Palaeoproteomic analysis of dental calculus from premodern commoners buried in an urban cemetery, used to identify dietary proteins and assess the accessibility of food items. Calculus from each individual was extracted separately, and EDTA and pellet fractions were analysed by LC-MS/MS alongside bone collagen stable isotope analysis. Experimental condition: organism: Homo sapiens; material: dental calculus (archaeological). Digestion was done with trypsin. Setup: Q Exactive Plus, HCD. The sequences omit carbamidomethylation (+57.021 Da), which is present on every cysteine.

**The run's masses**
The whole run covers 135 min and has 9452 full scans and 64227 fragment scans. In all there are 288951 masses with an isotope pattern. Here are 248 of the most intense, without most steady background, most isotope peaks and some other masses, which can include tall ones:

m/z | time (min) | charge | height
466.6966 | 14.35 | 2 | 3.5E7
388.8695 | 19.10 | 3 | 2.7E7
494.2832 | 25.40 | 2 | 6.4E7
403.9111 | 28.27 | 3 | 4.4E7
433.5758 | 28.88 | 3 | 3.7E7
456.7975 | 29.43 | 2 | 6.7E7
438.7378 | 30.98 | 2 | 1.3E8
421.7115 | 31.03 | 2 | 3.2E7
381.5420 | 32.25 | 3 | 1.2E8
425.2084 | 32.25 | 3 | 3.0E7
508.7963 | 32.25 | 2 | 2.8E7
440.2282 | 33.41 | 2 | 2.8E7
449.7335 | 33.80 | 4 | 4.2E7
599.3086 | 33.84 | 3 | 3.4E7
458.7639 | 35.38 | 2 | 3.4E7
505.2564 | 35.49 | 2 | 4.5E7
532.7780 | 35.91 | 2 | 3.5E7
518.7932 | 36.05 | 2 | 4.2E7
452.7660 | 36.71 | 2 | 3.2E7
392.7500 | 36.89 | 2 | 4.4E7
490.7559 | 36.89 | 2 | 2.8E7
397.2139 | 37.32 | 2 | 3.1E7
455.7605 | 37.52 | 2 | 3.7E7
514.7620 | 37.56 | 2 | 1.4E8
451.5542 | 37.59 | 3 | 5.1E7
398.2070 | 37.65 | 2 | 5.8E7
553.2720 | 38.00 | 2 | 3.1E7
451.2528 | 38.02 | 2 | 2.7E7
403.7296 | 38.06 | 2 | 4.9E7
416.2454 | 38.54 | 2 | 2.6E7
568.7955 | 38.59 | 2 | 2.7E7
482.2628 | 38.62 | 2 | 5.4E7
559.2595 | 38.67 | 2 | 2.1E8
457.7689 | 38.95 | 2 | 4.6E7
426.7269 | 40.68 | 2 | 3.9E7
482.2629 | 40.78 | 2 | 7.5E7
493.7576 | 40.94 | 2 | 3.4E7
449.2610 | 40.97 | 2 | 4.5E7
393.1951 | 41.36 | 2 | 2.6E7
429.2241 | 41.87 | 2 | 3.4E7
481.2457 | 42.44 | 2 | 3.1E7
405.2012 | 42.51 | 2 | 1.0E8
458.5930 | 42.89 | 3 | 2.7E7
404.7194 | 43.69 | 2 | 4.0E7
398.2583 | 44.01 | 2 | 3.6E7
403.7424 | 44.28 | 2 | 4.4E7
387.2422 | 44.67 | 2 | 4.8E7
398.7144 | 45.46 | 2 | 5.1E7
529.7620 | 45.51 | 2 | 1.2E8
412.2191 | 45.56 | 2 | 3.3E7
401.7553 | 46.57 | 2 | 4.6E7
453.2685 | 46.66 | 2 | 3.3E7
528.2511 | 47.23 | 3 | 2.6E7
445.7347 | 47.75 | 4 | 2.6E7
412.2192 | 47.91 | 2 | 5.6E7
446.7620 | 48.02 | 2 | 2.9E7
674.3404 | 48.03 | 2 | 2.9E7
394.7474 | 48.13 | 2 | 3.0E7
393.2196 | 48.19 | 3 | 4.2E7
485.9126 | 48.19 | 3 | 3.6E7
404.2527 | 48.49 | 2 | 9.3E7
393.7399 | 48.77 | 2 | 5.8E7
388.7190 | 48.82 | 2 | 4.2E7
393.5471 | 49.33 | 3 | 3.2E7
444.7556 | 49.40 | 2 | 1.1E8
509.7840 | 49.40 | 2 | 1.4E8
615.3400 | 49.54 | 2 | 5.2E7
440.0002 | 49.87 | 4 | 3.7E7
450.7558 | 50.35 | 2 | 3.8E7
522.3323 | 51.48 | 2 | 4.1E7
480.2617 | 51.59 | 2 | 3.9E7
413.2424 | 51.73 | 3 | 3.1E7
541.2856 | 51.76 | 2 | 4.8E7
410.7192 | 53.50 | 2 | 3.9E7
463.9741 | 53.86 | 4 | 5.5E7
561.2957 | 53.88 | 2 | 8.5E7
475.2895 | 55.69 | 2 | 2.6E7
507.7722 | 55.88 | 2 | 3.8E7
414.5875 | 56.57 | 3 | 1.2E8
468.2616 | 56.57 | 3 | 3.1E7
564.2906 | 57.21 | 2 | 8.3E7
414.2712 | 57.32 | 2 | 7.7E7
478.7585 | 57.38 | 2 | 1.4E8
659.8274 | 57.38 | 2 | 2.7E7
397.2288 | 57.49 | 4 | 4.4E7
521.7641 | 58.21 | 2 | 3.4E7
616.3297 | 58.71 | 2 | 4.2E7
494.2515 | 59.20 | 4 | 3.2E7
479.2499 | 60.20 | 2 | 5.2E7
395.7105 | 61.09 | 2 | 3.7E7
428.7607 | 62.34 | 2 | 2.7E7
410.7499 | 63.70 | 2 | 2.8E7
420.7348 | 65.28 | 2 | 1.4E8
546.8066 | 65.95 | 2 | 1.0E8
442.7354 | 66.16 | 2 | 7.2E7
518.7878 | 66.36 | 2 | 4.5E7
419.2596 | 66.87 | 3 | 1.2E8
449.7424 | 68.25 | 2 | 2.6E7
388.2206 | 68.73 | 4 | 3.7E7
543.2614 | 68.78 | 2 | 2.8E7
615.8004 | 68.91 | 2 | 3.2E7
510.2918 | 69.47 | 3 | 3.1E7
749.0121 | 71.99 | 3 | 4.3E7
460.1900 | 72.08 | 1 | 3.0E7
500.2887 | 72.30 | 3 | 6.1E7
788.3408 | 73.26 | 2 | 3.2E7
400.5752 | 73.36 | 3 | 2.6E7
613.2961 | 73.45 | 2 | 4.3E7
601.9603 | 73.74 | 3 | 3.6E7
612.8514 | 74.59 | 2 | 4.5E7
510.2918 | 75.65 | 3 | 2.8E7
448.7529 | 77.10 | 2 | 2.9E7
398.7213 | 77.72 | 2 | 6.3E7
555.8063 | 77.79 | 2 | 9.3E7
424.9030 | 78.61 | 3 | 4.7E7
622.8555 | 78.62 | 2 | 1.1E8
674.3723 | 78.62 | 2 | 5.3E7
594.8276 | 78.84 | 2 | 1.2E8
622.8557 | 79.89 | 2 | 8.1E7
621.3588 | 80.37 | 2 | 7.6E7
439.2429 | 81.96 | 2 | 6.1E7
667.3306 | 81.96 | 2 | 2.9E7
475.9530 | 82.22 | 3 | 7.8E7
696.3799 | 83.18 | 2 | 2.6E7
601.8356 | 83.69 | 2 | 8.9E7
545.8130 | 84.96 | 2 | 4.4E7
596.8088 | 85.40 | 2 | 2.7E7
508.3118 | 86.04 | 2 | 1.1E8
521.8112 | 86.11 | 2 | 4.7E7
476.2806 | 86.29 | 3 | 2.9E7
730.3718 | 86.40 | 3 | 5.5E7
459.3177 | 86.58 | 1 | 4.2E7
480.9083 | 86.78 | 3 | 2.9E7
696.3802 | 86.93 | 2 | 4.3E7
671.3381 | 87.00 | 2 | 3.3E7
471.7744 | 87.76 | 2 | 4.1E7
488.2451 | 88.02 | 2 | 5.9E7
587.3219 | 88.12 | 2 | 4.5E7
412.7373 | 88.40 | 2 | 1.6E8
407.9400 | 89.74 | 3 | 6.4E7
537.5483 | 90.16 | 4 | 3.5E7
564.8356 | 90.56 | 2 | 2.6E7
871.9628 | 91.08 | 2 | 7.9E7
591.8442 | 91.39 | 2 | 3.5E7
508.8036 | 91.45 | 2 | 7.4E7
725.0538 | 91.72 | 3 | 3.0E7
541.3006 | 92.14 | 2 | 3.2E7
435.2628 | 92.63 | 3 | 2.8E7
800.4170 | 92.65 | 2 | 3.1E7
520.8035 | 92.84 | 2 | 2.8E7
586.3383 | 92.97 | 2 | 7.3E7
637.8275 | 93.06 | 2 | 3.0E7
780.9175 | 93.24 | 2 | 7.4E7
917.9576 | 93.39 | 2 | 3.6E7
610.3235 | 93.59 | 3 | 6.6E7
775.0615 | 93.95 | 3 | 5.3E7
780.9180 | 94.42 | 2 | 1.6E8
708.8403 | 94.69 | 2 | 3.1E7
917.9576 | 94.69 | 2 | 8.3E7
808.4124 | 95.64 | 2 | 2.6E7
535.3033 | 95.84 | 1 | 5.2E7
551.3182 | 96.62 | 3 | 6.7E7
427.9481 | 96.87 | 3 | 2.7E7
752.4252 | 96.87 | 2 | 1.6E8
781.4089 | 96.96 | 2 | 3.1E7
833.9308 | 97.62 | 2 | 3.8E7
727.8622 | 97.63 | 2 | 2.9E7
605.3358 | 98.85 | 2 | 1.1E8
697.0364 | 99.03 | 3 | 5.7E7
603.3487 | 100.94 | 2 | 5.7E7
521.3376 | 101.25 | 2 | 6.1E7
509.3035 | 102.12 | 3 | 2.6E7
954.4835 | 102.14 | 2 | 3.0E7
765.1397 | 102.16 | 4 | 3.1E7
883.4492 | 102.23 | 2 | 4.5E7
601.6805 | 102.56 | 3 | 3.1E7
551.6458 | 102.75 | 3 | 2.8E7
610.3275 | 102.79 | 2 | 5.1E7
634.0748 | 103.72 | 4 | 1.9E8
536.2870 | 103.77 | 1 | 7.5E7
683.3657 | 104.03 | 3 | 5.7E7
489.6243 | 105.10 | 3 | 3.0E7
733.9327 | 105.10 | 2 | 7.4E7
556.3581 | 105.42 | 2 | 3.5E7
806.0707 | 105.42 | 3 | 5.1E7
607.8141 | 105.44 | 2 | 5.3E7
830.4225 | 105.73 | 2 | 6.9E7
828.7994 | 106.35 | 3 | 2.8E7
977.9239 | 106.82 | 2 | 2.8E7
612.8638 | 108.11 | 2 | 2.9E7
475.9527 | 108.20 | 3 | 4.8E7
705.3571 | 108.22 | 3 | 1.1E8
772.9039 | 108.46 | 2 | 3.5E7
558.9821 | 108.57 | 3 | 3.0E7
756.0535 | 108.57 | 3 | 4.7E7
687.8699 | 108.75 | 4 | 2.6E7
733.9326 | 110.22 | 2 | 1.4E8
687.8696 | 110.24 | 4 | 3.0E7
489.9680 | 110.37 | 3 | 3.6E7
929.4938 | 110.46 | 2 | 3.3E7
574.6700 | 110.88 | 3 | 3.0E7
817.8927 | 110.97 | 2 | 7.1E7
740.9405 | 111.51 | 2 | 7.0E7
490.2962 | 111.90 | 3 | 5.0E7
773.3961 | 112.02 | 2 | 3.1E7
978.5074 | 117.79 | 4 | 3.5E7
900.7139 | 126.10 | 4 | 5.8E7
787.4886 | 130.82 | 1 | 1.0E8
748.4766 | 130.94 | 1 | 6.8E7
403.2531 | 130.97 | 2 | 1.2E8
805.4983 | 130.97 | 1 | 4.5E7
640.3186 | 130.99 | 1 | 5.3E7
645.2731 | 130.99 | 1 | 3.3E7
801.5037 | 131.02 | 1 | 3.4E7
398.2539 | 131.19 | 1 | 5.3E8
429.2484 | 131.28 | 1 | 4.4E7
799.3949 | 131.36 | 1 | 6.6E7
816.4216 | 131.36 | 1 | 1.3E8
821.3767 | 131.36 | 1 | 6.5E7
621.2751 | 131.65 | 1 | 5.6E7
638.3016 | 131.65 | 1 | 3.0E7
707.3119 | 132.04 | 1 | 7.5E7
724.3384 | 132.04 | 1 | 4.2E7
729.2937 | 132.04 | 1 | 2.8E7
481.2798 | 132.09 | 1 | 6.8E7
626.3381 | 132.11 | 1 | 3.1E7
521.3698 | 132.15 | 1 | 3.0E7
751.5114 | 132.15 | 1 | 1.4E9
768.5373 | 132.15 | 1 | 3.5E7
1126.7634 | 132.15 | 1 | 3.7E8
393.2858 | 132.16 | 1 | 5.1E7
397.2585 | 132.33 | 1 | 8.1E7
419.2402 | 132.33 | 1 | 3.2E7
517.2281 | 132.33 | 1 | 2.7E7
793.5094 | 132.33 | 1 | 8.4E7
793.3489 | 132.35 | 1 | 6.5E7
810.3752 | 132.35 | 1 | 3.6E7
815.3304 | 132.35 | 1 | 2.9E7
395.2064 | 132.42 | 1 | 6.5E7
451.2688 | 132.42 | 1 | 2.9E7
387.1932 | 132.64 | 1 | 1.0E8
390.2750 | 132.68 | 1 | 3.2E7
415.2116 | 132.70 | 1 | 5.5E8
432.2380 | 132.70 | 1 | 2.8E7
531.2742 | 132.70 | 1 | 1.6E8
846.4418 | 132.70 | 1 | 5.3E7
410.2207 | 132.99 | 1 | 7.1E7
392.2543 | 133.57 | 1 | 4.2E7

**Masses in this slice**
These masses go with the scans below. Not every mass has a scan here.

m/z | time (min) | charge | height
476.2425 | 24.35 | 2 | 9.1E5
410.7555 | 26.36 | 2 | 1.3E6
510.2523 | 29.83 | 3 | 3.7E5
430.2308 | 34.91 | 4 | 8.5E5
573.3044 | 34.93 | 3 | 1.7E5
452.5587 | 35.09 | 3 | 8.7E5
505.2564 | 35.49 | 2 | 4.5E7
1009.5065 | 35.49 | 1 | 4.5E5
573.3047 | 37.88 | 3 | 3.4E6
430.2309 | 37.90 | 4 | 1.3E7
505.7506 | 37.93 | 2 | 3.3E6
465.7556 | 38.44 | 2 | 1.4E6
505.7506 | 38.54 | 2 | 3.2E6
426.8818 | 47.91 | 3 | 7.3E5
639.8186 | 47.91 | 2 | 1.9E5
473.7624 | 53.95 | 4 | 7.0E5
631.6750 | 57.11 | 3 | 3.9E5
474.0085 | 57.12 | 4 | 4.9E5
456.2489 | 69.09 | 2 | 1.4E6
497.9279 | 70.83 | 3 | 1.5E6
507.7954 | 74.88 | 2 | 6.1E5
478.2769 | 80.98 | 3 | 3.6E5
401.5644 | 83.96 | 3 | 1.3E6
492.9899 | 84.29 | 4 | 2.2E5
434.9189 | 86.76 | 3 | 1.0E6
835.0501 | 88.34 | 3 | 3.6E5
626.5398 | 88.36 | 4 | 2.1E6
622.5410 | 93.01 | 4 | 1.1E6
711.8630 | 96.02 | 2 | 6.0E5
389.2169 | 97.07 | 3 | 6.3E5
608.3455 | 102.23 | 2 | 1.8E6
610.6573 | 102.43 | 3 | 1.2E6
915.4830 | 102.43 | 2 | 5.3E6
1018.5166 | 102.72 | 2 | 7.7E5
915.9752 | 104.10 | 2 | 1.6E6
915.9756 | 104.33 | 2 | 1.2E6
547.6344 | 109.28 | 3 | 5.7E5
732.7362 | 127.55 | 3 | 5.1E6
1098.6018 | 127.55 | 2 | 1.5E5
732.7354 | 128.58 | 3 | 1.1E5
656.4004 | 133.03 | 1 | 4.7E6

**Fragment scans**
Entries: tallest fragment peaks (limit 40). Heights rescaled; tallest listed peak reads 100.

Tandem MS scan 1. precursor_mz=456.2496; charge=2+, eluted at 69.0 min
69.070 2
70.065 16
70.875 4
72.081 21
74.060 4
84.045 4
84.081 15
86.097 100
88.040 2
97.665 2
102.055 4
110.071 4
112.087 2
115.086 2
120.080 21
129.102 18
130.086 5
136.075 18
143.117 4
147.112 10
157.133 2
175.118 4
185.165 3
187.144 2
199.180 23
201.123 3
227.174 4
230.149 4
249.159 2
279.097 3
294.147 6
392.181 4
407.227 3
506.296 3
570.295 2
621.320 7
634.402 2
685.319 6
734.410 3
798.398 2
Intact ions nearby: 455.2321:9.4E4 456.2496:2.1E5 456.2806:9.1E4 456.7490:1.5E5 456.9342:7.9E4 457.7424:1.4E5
Sequence: LLDYLM[+15.9949]K 95%
Labelled peaks:
147.112 y1
294.147 y2
407.227 y3
570.295 y4
685.319 y5
798.398 y6
227.174 b2
129.102 y1-H2O
130.086 y1-NH3
230.149 y2-CH4SO
506.296 y4-CH4SO
621.320 y5-CH4SO
199.180 a2
279.097 int DY
392.181 int LDY
84.081 imm. K-NH3
86.097 imm. L/I
88.040 imm. D
136.075 imm. Y

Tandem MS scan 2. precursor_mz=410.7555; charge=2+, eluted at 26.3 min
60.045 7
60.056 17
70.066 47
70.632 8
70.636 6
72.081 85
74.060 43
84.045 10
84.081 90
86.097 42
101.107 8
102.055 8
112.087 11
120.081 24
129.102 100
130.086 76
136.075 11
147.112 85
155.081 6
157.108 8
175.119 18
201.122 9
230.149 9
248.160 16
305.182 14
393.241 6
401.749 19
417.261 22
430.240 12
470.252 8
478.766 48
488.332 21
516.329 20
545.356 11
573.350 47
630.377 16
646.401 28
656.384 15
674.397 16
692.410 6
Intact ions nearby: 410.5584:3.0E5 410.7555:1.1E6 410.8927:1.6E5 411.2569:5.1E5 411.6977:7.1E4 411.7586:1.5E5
Sequence: RIFVGTK 95%
Labelled peaks:
147.112 y1
248.160 y2
305.182 y3
417.261 b3
516.329 b4
573.350 b5
674.397 b6
129.102 y1-H2O
130.086 y1-NH3
230.149 y2-H2O
656.384 b6-H2O
488.332 a4
545.356 a5
646.401 a6
401.749 precursor-H2O(2+)
72.081 imm. V
74.060 imm. T
84.081 imm. K-NH3
86.097 imm. L/I
101.107 imm. K
112.087 imm. R-NH3
120.081 imm. F

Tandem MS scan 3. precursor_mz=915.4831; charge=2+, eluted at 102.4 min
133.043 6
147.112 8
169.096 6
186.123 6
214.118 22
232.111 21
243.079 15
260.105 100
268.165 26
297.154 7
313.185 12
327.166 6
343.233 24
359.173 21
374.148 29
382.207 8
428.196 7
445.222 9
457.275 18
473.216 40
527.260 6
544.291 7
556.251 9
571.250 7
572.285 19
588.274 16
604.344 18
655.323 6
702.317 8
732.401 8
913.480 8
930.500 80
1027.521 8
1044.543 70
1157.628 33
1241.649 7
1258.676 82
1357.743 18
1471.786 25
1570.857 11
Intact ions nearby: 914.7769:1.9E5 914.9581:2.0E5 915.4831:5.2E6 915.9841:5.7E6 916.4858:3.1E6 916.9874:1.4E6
Sequence: VCVNVTINPTQFNPVK 99%
Labelled peaks:
147.112 y1
343.233 y3
457.275 y4
604.344 y5
732.401 y6
930.500 y8
1044.543 y9
1157.628 y10
1258.676 y11
1357.743 y12
1471.786 y13
1570.857 y14
260.105 b2
359.173 b3
473.216 b4
572.285 b5
913.480 y8-NH3
1027.521 y9-NH3
1241.649 y11-NH3
655.323 b6-H2O
232.111 a2
445.222 a4
544.291 a5
186.123 int VN-CO
214.118 int VN
313.185 int VNV
327.166 int PTQ
374.148 int CVN
588.274 int PTQFN
133.043 imm. C(cam)

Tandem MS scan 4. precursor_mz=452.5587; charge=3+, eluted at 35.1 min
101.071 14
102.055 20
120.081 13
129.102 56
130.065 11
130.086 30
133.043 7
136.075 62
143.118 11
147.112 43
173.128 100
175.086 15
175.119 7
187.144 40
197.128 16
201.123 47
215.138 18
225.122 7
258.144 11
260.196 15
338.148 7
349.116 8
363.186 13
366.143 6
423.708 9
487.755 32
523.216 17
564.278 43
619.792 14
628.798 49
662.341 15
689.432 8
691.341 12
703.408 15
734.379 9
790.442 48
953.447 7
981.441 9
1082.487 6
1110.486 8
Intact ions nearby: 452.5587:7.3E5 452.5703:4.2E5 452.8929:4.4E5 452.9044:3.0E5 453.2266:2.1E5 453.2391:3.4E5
Sequence: VESRTFICSEK 99%
Labelled peaks:
147.112 y1
363.186 y3
523.216 y4
564.278 y9(2+)
628.798 y10(2+)
129.102 y1-H2O
130.086 y1-NH3
258.144 y2-H2O
619.792 y10-H2O(2+)
201.123 a2
102.055 imm. E
120.081 imm. F
133.043 imm. C(cam)

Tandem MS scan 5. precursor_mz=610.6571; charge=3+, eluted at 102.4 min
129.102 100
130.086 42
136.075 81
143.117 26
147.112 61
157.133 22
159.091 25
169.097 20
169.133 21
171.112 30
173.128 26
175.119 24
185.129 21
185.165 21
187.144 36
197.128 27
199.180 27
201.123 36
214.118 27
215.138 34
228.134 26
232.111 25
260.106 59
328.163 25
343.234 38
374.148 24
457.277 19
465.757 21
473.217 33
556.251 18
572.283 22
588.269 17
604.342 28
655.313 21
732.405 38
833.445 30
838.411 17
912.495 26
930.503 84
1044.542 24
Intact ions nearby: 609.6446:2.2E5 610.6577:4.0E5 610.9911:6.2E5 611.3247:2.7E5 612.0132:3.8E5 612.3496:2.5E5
Same neutral mass as scan 3, at another charge and at about the same time. Shared peaks include that scan's b5, y1, y3, y4, y5, y6, y8 and y9.
Sequence: VCVNVTINPTQFNPVK 99%
Labelled peaks:
147.112 y1
343.234 y3
457.277 y4
604.342 y5
732.405 y6
833.445 y7
930.503 y8
465.757 y8(2+)
1044.542 y9
260.106 b2
473.217 b4
572.283 b5
129.102 y1-H2O
130.086 y1-NH3
912.495 y8-H2O
655.313 b6-H2O
232.111 a2
169.133 int PV-CO
173.128 int VT-CO
187.144 int TI-CO
197.128 int PV
201.123 int VT
214.118 int VN
215.138 int TI
228.134 int IN
374.148 int CVN

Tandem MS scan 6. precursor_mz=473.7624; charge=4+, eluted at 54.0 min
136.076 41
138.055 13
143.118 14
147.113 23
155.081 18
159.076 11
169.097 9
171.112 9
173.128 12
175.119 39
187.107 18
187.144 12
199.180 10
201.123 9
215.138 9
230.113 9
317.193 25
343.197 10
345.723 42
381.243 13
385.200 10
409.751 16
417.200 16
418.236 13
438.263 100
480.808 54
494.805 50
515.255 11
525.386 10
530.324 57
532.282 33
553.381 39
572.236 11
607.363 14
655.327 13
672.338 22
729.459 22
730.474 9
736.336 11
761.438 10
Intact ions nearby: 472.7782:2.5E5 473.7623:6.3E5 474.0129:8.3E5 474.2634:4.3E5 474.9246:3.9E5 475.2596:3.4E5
Sequence: RVAIIHAGGLAPGM[+15.9949]NTAAR 99%
Labelled peaks:
175.119 y1
317.193 y3
418.236 y4
532.282 y5
736.336 y7
417.200 y8(2+)
553.381 b5
345.723 b6(2+)
381.243 b7(2+)
409.751 b8(2+)
438.263 b9(2+)
494.805 b10(2+)
530.324 b11(2+)
607.363 b13(2+)
515.255 y5-NH3
672.338 y7-CH4SO
385.200 y8-CH4SO(2+)
525.386 a5
143.118 int VA-CO
155.081 int PG
169.097 int AP
171.112 int VA

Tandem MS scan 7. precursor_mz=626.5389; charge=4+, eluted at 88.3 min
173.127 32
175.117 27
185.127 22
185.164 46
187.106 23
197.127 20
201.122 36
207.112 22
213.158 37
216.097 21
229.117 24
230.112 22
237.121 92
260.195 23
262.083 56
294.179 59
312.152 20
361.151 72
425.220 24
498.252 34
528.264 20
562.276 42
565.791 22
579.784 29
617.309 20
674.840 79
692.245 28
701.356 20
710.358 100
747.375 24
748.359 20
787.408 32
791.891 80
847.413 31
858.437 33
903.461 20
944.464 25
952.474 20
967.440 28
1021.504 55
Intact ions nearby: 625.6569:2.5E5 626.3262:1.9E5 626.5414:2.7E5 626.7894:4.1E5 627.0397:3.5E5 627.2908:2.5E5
Sequence: M[+15.9949]NVDTDTQYAFTRPVADHMFK 99%
Labelled peaks:
294.179 y2
425.220 y3
562.276 y4
847.413 y7
944.464 y8
674.840 y11(2+)
710.358 y12(2+)
791.891 y13(2+)
528.264 y13(3+)
262.083 b2
361.151 b3
692.245 b6
701.356 y12-H2O(2+)
197.127 int PV
230.112 int TQ

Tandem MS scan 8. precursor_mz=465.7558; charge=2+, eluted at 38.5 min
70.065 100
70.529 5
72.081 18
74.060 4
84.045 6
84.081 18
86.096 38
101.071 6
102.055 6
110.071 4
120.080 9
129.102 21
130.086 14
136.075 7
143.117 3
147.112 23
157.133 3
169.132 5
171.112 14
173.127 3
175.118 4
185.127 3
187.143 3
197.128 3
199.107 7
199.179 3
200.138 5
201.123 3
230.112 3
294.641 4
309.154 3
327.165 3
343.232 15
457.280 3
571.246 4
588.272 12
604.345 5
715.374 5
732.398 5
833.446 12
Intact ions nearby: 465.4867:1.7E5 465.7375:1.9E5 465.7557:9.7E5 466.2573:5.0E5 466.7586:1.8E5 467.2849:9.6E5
Compared with scan 5, the neutral mass is about 899.45 Da lighter. The peaks in common include scan 5's y1, y3, y4, y5, y6 and y7.
Sequence: PTQFNPVK 99%
Labelled peaks:
147.112 y1
343.232 y3
457.280 y4
604.345 y5
732.398 y6
833.446 y7
199.107 b2
327.165 b3
588.272 b5
129.102 y1-H2O
130.086 y1-NH3
715.374 y6-NH3
309.154 b3-H2O
571.246 b5-NH3
171.112 a2
169.132 int PV-CO
197.128 int PV
230.112 int TQ
70.065 imm. P
72.081 imm. V
74.060 imm. T
84.045 imm. Q-NH3
84.081 imm. K-NH3
101.071 imm. Q
120.080 imm. F

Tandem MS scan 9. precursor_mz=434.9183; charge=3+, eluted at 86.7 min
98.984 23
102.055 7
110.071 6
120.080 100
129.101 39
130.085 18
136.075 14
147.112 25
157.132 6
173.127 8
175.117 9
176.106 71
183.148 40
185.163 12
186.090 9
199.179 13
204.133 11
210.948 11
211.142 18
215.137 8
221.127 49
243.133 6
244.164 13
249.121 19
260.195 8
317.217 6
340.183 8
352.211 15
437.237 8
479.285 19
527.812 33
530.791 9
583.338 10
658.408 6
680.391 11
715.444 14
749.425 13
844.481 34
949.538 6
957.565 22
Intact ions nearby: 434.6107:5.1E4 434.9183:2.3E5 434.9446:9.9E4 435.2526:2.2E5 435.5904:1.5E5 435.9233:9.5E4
Sequence: FTPLELRELGK 99%
Labelled peaks:
147.112 y1
204.133 y2
317.217 y3
715.444 y6
844.481 y7
957.565 y8
479.285 y8(2+)
527.812 y9(2+)
352.211 y9(3+)
249.121 b2
129.101 y1-H2O
130.085 y1-NH3
221.127 a2
183.148 int PL-CO
211.142 int PL
215.137 int LE-CO
243.133 int LE
340.183 int PLE
102.055 imm. E
120.080 imm. F

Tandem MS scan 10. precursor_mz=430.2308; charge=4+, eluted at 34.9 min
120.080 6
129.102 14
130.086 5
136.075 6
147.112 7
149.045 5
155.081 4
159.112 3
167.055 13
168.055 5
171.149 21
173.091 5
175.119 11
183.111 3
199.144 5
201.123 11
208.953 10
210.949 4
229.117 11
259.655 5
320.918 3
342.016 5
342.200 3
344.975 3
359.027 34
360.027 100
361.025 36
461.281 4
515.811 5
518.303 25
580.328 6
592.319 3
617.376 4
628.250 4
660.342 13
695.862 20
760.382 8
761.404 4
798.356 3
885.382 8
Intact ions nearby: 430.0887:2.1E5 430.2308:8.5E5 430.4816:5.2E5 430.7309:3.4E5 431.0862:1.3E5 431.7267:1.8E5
Sequence: VVEACERLGSVGSARK 99%
Labelled peaks:
147.112 y1
461.281 y4
518.303 y5
259.655 y5(2+)
617.376 y6
515.811 y10(2+)
580.328 y11(2+)
660.342 y12(2+)
695.862 y13(2+)
760.382 y14(2+)
199.144 b2
129.102 y1-H2O
130.086 y1-NH3
171.149 a2

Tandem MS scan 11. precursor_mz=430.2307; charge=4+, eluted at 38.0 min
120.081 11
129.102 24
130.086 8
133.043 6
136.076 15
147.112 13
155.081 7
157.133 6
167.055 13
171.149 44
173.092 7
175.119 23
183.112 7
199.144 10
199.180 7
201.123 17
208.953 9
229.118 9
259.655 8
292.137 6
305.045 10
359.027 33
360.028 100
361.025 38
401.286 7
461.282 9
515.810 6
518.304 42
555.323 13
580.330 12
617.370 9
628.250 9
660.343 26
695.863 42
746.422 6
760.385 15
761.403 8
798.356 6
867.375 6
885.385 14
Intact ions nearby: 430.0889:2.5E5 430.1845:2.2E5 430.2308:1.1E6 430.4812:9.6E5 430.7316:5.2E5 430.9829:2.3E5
Same precursor as scan 10, but 3 min later. Recurring here: scan 10's y5, y5(2+), y6, y10(2+), y11(2+), y12(2+), y13(2+) and y14(2+).
Sequence: VVEACERLGSVGSARK 99%
Labelled peaks:
147.112 y1
461.282 y4
518.304 y5
259.655 y5(2+)
617.370 y6
515.810 y10(2+)
580.330 y11(2+)
660.343 y12(2+)
695.863 y13(2+)
760.385 y14(2+)
199.144 b2
129.102 y1-H2O
130.086 y1-NH3
171.149 a2
133.043 imm. C(cam)

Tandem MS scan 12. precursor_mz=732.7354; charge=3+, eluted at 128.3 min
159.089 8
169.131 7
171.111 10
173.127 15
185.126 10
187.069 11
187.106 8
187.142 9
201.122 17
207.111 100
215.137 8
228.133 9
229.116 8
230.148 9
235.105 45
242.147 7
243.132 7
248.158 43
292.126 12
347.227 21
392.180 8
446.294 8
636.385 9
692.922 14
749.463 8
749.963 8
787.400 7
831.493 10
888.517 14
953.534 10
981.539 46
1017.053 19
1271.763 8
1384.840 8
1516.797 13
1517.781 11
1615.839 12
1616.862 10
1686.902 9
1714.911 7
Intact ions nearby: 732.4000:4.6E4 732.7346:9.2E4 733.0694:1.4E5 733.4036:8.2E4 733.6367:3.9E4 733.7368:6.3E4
Sequence: YAGEDYLILSARDVLAVVTK 99%
Labelled peaks:
248.158 y2
347.227 y3
446.294 y4
1271.763 y12
636.385 y12(2+)
1384.840 y13
692.922 y13(2+)
749.463 y14(2+)
888.517 y16(2+)
981.539 y18(2+)
1017.053 y19(2+)
235.105 b2
292.126 b3
230.148 y2-H2O
215.137 y4-NH3(2+)
207.111 a2
171.111 int AV
173.127 int LS-CO
185.126 int LA
187.069 int GE
201.122 int LS
392.180 int DYL
749.963 y14(2+) iso1

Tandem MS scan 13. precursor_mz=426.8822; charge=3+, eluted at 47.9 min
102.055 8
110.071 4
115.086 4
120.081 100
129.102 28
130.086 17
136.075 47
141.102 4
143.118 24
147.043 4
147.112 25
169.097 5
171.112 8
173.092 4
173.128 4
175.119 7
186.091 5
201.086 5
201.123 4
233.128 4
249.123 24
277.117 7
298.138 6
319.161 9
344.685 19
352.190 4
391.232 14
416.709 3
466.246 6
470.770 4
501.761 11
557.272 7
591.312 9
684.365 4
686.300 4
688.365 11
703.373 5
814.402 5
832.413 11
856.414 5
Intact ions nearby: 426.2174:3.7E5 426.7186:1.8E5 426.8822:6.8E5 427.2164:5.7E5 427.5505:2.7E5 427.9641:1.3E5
Sequence: FEAVELRDGDK 99%
Labelled peaks:
147.112 y1
319.161 y3
703.373 y6
352.190 y6(2+)
832.413 y7
416.709 y7(2+)
466.246 y8(2+)
501.761 y9(2+)
277.117 b2
129.102 y1-H2O
130.086 y1-NH3
814.402 y7-H2O
249.123 a2
143.118 int AV-CO
171.112 int AV
173.092 int EA-CO
201.086 int EA
102.055 imm. E
120.081 imm. F

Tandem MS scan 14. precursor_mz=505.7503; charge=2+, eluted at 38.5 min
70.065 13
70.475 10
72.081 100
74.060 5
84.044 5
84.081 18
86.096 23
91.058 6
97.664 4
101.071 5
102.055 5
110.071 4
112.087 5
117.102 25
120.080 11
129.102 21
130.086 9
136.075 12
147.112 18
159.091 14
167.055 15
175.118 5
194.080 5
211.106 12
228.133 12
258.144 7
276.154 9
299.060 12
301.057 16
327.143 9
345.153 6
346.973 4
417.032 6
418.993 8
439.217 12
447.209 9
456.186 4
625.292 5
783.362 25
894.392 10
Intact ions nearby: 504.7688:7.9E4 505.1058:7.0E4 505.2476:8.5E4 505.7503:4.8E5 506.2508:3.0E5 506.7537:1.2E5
Sequence: VQGTWYQ[+0.9840]K 99%
Labelled peaks:
147.112 y1
276.154 y2
439.217 y3
625.292 y4
783.362 y6
228.133 b2
129.102 y1-H2O
130.086 y1-NH3
258.144 y2-H2O
894.392 y7-NH3
447.209 y7-H2O(2+)
211.106 b2-NH3
327.143 int GTW-H2O
345.153 int GTW
72.081 imm. V
74.060 imm. T
84.044 imm. Q-NH3
84.081 imm. K-NH3
101.071 imm. Q
136.075 imm. Y
159.091 imm. W

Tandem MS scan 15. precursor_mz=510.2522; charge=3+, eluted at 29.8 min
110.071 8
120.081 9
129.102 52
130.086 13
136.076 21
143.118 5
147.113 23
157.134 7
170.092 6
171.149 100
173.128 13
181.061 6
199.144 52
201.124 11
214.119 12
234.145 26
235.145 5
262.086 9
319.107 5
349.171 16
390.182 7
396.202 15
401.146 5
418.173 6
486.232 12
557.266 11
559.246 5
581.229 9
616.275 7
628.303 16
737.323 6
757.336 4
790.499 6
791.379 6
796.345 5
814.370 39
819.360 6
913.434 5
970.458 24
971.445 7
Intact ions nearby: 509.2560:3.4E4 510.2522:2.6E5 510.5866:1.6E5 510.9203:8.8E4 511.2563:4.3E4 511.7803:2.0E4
Sequence: VVVNM[+15.9949]GVGEAAHDSK 99%
Labelled peaks:
147.113 y1
234.145 y2
349.171 y3
486.232 y4
557.266 y5
628.303 y6
757.336 y7
814.370 y8
913.434 y9
970.458 y10
559.246 y11(2+)
616.275 y12(2+)
199.144 b2
129.102 y1-H2O
130.086 y1-NH3
796.345 y8-H2O
171.149 a2
214.119 int VN
262.086 int NM[+15.9949]
319.107 int NM[+15.9949]G
418.173 int VNM[+15.9949]G
110.071 imm. H

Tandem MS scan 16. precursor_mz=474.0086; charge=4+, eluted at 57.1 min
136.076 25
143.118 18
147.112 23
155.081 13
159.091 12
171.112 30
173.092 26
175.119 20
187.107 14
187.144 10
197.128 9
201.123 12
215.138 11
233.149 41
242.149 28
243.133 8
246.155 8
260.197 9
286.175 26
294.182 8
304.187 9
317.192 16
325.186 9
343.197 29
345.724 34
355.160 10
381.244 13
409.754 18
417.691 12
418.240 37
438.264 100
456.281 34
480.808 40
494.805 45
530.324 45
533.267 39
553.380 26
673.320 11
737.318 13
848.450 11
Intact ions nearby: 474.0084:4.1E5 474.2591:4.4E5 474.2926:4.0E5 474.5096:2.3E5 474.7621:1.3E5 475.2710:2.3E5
Relative to scan 6, the neutral mass is about 0.98 Da heavier. The peaks in common include that scan's b7(2+), b8(2+), b9(2+), b10(2+), b11(2+), y1, y3 and y4. Moved by the same mass, divided by the ion's charge: scan 6's y5 to 533.267, y7 to 737.318, y8(2+) to 417.691.
Sequence: RVAIIHAGGLAPGM[+15.9949]N[+0.9840]TAAR 99%
Labelled peaks:
175.119 y1
246.155 y2
317.192 y3
418.240 y4
533.267 y5
737.318 y7
417.691 y8(2+)
553.380 b5
345.724 b6(2+)
381.244 b7(2+)
409.754 b8(2+)
438.264 b9(2+)
494.805 b10(2+)
530.324 b11(2+)
143.118 int VA-CO
155.081 int PG
171.112 int VA
173.092 int TA
242.149 int GLA

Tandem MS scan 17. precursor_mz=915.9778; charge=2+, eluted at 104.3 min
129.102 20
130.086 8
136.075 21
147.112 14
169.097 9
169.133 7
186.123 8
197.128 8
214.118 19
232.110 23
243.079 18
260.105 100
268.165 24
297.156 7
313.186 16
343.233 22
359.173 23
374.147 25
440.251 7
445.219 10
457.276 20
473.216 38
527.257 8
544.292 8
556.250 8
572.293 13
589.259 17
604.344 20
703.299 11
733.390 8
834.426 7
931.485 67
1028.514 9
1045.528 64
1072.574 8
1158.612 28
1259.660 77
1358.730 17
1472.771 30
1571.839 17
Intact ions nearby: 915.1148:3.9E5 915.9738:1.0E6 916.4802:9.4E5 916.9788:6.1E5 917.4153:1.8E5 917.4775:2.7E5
Compared with scan 3, this peptide measures about 0.99 Da heavier. Shared peaks include that scan's b2, b3, b4, y1, y3, y4 and y5. Moved by the same mass: scan 3's y6 to 733.390, y8 to 931.485, y9 to 1045.528, y10 to 1158.612, y11 to 1259.660.
Sequence: VCVNVTINPTQ[+0.9840]FNPVK 99%
Labelled peaks:
147.112 y1
343.233 y3
457.276 y4
604.344 y5
733.390 y6
834.426 y7
931.485 y8
1045.528 y9
1158.612 y10
1259.660 y11
1358.730 y12
1472.771 y13
1571.839 y14
260.105 b2
359.173 b3
473.216 b4
129.102 y1-H2O
130.086 y1-NH3
440.251 y4-NH3
232.110 a2
445.219 a4
169.133 int PV-CO
186.123 int VN-CO
197.128 int PV
214.118 int VN
313.186 int VNV
374.147 int CVN
589.259 int PTQ[+0.9840]FN

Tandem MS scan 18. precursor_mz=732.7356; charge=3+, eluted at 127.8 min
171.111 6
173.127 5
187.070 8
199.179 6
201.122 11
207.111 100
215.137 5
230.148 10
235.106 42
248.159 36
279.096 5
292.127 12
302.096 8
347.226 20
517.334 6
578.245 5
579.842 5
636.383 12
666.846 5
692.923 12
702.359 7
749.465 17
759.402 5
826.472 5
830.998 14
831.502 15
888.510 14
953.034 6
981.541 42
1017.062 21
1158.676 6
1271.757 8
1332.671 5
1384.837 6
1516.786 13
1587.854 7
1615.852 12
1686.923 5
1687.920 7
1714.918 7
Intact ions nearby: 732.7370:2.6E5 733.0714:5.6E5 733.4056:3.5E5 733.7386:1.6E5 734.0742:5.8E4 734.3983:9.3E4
The same precursor as scan 12. The peaks in common include scan 12's y12, y12(2+), y13, y13(2+), y14(2+), y16(2+), y18(2+) and y19(2+).
Sequence: YAGEDYLILSARDVLAVVTK 99%
Labelled peaks:
248.159 y2
347.226 y3
517.334 y5
1158.676 y11
579.842 y11(2+)
1271.757 y12
636.383 y12(2+)
1384.837 y13
692.923 y13(2+)
749.465 y14(2+)
830.998 y15(2+)
888.510 y16(2+)
953.034 y17(2+)
981.541 y18(2+)
1017.062 y19(2+)
235.106 b2
292.127 b3
230.148 y2-H2O
215.137 y4-NH3(2+)
207.111 a2
171.111 int AV
173.127 int LS-CO
187.070 int GE
201.122 int LS
279.096 int DY
302.096 int GED
831.502 y15(2+) iso1

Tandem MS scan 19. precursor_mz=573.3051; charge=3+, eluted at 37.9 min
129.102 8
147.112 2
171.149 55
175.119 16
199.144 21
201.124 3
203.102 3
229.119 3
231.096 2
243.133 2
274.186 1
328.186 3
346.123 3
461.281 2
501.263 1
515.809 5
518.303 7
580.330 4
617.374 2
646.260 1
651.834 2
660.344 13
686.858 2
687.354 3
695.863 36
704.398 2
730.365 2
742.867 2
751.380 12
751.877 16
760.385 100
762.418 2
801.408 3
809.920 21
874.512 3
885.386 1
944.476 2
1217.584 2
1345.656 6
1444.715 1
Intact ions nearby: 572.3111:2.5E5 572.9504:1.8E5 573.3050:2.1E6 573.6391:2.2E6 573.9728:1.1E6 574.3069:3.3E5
The same neutral mass as scan 11, in a different charge state and at about the same time. Shared peaks include that scan's y4, y5, y6, y10(2+), y11(2+), y12(2+), y13(2+) and y14(2+).
Sequence: VVEACERLGSVGSARK 99%
Labelled peaks:
147.112 y1
461.281 y4
518.303 y5
617.374 y6
704.398 y7
874.512 y9
515.809 y10(2+)
580.330 y11(2+)
660.344 y12(2+)
695.863 y13(2+)
760.385 y14(2+)
809.920 y15(2+)
199.144 b2
328.186 b3
129.102 y1-H2O
651.834 y12-NH3(2+)
686.858 y13-H2O(2+)
687.354 y13-NH3(2+)
751.380 y14-H2O(2+)
751.877 y14-NH3(2+)
801.408 y15-NH3(2+)
171.149 a2
201.124 int VE-CO
229.119 int VE

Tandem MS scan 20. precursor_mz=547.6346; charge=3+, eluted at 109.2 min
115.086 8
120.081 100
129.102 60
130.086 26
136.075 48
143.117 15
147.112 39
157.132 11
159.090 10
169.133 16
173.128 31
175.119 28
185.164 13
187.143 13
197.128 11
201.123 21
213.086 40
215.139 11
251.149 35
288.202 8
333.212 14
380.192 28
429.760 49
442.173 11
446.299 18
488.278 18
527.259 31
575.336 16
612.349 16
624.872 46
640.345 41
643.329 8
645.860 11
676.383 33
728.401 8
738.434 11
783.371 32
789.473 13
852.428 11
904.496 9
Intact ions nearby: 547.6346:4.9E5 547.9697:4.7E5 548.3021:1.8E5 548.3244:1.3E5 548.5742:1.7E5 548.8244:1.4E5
Sequence: LHEFLPDLTELSVK 99%
Labelled peaks:
147.112 y1
333.212 y3
446.299 y4
575.336 y5
676.383 y6
789.473 y7
904.496 y8
251.149 b2
380.192 b3
527.259 b4
640.345 b5
852.428 b7
129.102 y1-H2O
130.086 y1-NH3
215.139 y4-NH3(2+)
612.349 a5
173.128 int LS-CO
201.123 int LS
213.086 int PD
120.081 imm. F

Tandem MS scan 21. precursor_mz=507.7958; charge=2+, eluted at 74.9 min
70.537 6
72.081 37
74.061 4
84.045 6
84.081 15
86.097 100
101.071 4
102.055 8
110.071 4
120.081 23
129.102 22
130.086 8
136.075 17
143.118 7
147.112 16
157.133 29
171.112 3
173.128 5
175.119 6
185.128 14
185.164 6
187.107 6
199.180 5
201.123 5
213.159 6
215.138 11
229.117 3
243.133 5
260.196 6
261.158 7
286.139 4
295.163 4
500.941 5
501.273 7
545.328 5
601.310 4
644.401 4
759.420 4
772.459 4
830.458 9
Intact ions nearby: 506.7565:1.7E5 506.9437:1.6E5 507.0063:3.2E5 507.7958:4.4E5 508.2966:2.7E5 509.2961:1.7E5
Sequence: ALN[+0.9840]DGLGIIK 40%
Labelled peaks:
147.112 y1
260.196 y2
830.458 y8
185.128 b2
129.102 y1-H2O
130.086 y1-NH3
157.133 a2
143.118 int GL-CO
171.112 int GL
201.123 int LN[+0.9840]-CO
229.117 int LN[+0.9840]
286.139 int DGL
84.081 imm. K-NH3
86.097 imm. L/I

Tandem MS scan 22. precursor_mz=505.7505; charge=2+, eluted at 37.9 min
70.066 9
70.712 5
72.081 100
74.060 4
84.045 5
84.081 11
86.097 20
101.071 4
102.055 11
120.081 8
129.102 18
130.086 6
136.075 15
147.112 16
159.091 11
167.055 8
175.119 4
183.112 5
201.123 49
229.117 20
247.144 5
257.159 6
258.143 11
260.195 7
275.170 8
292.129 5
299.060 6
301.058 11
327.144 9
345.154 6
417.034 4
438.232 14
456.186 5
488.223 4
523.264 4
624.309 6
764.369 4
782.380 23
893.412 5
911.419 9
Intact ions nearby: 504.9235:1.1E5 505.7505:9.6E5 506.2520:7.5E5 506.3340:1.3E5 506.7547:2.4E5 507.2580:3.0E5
Sequence: VQ[+0.9840]GTWYQK 99%
Labelled peaks:
147.112 y1
275.170 y2
438.232 y3
624.309 y4
782.380 y6
911.419 y7
229.117 b2
129.102 y1-H2O
130.086 y1-NH3
257.159 y2-H2O
764.369 y6-H2O
893.412 y7-H2O
201.123 a2
258.143 a3
292.129 int YQ
327.144 int GTW-H2O
345.154 int GTW
72.081 imm. V
74.060 imm. T
84.045 imm. Q-NH3
84.081 imm. K-NH3
101.071 imm. Q
136.075 imm. Y
159.091 imm. W

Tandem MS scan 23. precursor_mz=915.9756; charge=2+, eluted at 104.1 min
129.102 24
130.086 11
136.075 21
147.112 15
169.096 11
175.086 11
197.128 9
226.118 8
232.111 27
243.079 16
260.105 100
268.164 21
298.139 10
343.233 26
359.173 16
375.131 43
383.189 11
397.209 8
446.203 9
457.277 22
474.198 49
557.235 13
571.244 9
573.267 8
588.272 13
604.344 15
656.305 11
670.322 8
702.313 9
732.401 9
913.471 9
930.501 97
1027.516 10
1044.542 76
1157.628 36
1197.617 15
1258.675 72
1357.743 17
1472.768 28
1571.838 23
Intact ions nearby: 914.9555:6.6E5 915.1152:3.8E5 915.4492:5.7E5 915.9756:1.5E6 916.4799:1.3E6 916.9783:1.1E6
Same precursor as scan 17 and at about the same time. A modification may sit on another residue here, which would move the fragments between the two sites. Recurring here: scan 17's b2, b3, y1, y3, y4, y5, y13 and y14.
Sequence: VCVN[+0.9840]VTINPTQFNPVK 99%
Labelled peaks:
147.112 y1
343.233 y3
457.277 y4
604.344 y5
732.401 y6
930.501 y8
1044.542 y9
1157.628 y10
1258.675 y11
1357.743 y12
1472.768 y13
1571.838 y14
260.105 b2
359.173 b3
474.198 b4
573.267 b5
129.102 y1-H2O
130.086 y1-NH3
913.471 y8-NH3
1027.516 y9-NH3
656.305 b6-H2O
232.111 a2
446.203 a4
197.128 int PV
375.131 int CVN[+0.9840]
588.272 int PTQFN

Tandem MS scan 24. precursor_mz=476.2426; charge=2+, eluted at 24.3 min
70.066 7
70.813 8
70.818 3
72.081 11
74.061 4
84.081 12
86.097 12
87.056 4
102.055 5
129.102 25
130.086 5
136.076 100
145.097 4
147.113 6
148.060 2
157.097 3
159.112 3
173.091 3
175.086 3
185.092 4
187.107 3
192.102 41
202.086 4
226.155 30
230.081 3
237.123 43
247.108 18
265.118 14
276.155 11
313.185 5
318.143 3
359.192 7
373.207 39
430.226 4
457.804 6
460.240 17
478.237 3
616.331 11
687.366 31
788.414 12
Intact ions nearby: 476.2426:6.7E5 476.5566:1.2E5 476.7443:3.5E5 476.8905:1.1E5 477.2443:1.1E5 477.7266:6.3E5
Sequence: YTAGVSPKE 99%
Labelled peaks:
148.060 y1
276.155 y2
373.207 y3
460.240 y4
616.331 y6
687.366 y7
788.414 y8
265.118 b2
247.108 b2-H2O
318.143 b3-H2O
237.123 a2
129.102 int GV-CO
145.097 int TA-CO
157.097 int GV
159.112 int VS-CO
173.091 int TA
185.092 int SP
187.107 int VS
226.155 int PK
313.185 int SPK
70.066 imm. P
72.081 imm. V
74.061 imm. T
84.081 imm. K-NH3
102.055 imm. E
136.076 imm. Y

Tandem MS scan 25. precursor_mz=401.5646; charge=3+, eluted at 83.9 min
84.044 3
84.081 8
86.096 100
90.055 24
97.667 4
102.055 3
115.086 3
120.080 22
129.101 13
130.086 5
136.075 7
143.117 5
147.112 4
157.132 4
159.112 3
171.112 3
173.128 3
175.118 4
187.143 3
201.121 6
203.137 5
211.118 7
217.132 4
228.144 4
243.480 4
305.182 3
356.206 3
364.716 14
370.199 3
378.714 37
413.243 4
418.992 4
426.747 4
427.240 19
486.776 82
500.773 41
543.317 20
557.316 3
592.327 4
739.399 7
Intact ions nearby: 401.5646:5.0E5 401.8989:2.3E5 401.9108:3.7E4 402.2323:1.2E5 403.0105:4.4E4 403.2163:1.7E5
Sequence: ARPRQFPFLA 99%
Labelled peaks:
90.055 y1
203.137 y2
228.144 b2
305.182 b5(2+)
378.714 b6(2+)
427.240 b7(2+)
500.773 b8(2+)
557.316 b9(2+)
211.118 b2-NH3
592.327 b5-NH3
739.399 b6-NH3
370.199 b6-NH3(2+)
84.044 imm. Q-NH3
86.096 imm. L/I
120.080 imm. F

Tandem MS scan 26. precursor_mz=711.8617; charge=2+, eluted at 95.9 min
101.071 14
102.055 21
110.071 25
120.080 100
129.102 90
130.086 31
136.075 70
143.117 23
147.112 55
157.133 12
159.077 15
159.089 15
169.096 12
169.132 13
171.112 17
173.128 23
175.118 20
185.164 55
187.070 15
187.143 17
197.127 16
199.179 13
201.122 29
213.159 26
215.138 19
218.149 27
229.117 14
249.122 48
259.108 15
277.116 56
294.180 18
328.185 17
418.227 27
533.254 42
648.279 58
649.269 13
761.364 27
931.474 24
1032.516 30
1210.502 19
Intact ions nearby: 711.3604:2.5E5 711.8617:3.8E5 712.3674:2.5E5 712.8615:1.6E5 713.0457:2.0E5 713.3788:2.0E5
Sequence: EFITGLIDDAEAK via the M+1 peak 99%
Labelled peaks:
147.112 y1
218.149 y2
418.227 y4
533.254 y5
648.279 y6
761.364 y7
931.474 y9
1032.516 y10
277.116 b2
129.102 y1-H2O
130.086 y1-NH3
201.122 y2-NH3
259.108 b2-H2O
102.055 a1
249.122 a2
143.117 int GL-CO
159.077 int TG
171.112 int GL
187.070 int DA
187.143 int IT-CO
197.127 int IT-H2O
215.138 int IT
229.117 int ID
120.080 imm. F

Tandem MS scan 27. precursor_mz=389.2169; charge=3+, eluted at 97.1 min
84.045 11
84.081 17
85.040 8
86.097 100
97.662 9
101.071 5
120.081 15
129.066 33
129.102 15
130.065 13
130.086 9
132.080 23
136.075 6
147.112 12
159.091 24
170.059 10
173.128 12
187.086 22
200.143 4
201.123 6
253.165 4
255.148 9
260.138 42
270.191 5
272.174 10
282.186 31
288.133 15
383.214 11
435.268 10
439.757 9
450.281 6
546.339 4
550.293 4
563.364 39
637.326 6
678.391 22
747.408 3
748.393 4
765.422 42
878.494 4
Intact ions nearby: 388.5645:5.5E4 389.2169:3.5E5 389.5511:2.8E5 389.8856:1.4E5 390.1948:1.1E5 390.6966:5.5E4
Sequence: TWLSDLRFK 99%
Labelled peaks:
147.112 y1
450.281 y3
563.364 y4
282.186 y4(2+)
678.391 y5
765.422 y6
383.214 y6(2+)
439.757 y7(2+)
288.133 b2
129.102 y1-H2O
130.086 y1-NH3
546.339 y4-NH3
747.408 y6-H2O
748.393 y6-NH3
260.138 a2
173.128 int LS-CO
201.123 int LS
270.191 int LR
84.081 imm. K-NH3
86.097 imm. L/I
120.081 imm. F
159.091 imm. W

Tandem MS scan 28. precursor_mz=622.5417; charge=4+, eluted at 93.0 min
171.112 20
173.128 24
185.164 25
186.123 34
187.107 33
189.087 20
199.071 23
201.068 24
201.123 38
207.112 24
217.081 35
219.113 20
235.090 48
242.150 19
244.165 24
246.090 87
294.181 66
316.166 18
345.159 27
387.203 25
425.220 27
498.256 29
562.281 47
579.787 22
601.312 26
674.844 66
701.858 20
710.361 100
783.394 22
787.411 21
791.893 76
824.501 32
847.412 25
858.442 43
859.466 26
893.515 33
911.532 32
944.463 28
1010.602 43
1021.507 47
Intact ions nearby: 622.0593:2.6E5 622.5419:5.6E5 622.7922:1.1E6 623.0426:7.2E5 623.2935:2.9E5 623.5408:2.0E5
Compared with scan 7, the neutral mass is about 15.99 Da lighter. The peaks in common include scan 7's y2, y3, y4, y7, y8, y11(2+), y12(2+) and y13(2+). Shifted by that mass: that scan's b2 to 246.090, b3 to 345.159.
Sequence: MNVDTDTQYAFTRPVADHMFK 99%
Labelled peaks:
294.181 y2
425.220 y3
562.281 y4
847.412 y7
944.463 y8
601.312 y10(2+)
674.844 y11(2+)
710.361 y12(2+)
791.893 y13(2+)
246.090 b2
345.159 b3
171.112 int VA
189.087 int DT-CO
199.071 int DT-H2O
217.081 int DT
219.113 int AF

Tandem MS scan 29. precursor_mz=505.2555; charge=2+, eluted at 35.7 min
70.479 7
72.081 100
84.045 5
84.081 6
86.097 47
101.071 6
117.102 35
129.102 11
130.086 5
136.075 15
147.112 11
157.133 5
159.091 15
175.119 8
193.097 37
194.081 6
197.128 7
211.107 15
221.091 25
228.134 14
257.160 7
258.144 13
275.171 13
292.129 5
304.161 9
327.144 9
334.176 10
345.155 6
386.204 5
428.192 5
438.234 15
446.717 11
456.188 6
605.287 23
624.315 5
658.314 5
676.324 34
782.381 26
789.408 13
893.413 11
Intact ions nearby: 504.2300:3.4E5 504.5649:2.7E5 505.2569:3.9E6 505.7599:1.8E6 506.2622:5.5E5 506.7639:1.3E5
Against scan 14, this peptide measures about 0.99 Da lighter. Recurring here: that scan's b2 and y1. Moved by the same mass: that scan's y2 to 275.171, y3 to 438.234, y4 to 624.315, y6 to 782.381.
Sequence: VQGTWYQK 90%
Labelled peaks:
147.112 y1
275.171 y2
438.234 y3
624.315 y4
782.381 y6
228.134 b2
386.204 b4
129.102 y1-H2O
130.086 y1-NH3
258.144 y2-NH3
893.413 y7-NH3
446.717 y7-H2O(2+)
211.107 b2-NH3
257.160 a3
292.129 int YQ
327.144 int GTW-H2O
345.155 int GTW
72.081 imm. V
84.045 imm. Q-NH3
84.081 imm. K-NH3
101.071 imm. Q
136.075 imm. Y
159.091 imm. W

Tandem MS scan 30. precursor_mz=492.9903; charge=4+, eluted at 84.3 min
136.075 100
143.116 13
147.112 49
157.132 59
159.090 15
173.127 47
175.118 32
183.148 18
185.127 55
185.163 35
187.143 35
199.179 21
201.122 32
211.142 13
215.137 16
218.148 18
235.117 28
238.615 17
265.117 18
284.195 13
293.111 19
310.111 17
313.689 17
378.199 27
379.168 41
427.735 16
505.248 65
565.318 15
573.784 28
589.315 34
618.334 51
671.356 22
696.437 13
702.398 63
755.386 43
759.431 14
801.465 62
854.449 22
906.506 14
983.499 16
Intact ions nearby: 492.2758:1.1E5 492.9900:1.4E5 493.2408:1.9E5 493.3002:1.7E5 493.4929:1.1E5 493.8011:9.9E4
Sequence: PHSGPM[+15.9949]SIYEVHIGSWR 99%
Labelled peaks:
175.118 y1
505.248 y4
618.334 y5
755.386 y6
378.199 y6(2+)
854.449 y7
427.735 y7(2+)
983.499 y8
573.784 y9(2+)
235.117 b2
379.168 b4
238.615 b5(2+)
173.127 int SI-CO
201.122 int SI
265.117 int YE-CO
293.111 int YE
136.075 imm. Y
159.090 imm. W

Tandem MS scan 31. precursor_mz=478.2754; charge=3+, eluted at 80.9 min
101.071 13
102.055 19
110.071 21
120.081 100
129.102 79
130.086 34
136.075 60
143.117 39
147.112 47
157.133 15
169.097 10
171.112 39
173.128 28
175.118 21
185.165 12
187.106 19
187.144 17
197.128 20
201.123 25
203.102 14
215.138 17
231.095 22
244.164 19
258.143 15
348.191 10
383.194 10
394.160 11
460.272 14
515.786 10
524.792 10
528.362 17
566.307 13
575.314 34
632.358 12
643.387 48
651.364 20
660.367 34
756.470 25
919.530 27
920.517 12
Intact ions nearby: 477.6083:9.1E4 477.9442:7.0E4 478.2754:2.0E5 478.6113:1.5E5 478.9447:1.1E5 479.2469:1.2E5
Sequence: LGLTEYLDRKPK 99%
Labelled peaks:
147.112 y1
244.164 y2
528.362 y4
643.387 y5
756.470 y6
919.530 y7
460.272 y7(2+)
524.792 y8(2+)
575.314 y9(2+)
660.367 y11(2+)
171.112 b2
129.102 y1-H2O
130.086 y1-NH3
515.786 y8-H2O(2+)
566.307 y9-H2O(2+)
651.364 y11-H2O(2+)
143.117 a2
187.144 int LT-CO
197.128 int LT-H2O
203.102 int TE-CO
215.138 int LT
231.095 int TE
394.160 int TEY
102.055 imm. E
136.075 imm. Y

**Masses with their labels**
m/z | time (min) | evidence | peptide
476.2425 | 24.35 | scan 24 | YTAGVSPKE
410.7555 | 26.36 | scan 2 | RIFVGTK
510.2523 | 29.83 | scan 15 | VVVNM[+15.9949]GVGEAAHDSK
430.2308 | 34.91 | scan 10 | VVEACERLGSVGSARK
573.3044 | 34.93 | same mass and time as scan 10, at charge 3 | VVEACERLGSVGSARK
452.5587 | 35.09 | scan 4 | VESRTFICSEK
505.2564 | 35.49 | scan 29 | VQGTWYQK
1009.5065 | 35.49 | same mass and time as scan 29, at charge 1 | VQGTWYQK
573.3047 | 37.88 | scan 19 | VVEACERLGSVGSARK
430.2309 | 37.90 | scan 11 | VVEACERLGSVGSARK
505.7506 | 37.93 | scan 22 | VQ[+0.9840]GTWYQK
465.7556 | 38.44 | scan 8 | PTQFNPVK
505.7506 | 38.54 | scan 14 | VQGTWYQ[+0.9840]K
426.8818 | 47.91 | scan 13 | FEAVELRDGDK
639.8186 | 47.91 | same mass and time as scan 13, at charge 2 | FEAVELRDGDK
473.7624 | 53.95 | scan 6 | RVAIIHAGGLAPGM[+15.9949]NTAAR
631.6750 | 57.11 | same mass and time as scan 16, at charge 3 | RVAIIHAGGLAPGM[+15.9949]N[+0.9840]TAAR
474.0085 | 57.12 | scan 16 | RVAIIHAGGLAPGM[+15.9949]N[+0.9840]TAAR
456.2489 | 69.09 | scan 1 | LLDYLM[+15.9949]K
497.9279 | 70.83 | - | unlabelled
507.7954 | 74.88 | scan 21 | ALN[+0.9840]DGLGIIK (only a guess)
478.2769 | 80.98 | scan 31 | LGLTEYLDRKPK
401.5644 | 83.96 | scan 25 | ARPRQFPFLA
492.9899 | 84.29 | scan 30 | PHSGPM[+15.9949]SIYEVHIGSWR
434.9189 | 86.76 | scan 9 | FTPLELRELGK
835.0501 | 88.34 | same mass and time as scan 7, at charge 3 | M[+15.9949]NVDTDTQYAFTRPVADHMFK
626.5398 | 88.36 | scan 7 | M[+15.9949]NVDTDTQYAFTRPVADHMFK
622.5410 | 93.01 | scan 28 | MNVDTDTQYAFTRPVADHMFK
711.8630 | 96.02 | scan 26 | EFITGLIDDAEAK via the M+1 peak
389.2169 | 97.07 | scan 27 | TWLSDLRFK
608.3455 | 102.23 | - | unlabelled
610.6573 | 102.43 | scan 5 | VCVNVTINPTQFNPVK
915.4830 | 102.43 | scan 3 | VCVNVTINPTQFNPVK
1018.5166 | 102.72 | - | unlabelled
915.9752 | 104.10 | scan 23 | VCVN[+0.9840]VTINPTQFNPVK
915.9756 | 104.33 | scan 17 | VCVNVTINPTQ[+0.9840]FNPVK
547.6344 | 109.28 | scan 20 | LHEFLPDLTELSVK
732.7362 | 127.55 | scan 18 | YAGEDYLILSARDVLAVVTK
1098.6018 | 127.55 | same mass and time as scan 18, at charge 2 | YAGEDYLILSARDVLAVVTK
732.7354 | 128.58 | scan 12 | YAGEDYLILSARDVLAVVTK
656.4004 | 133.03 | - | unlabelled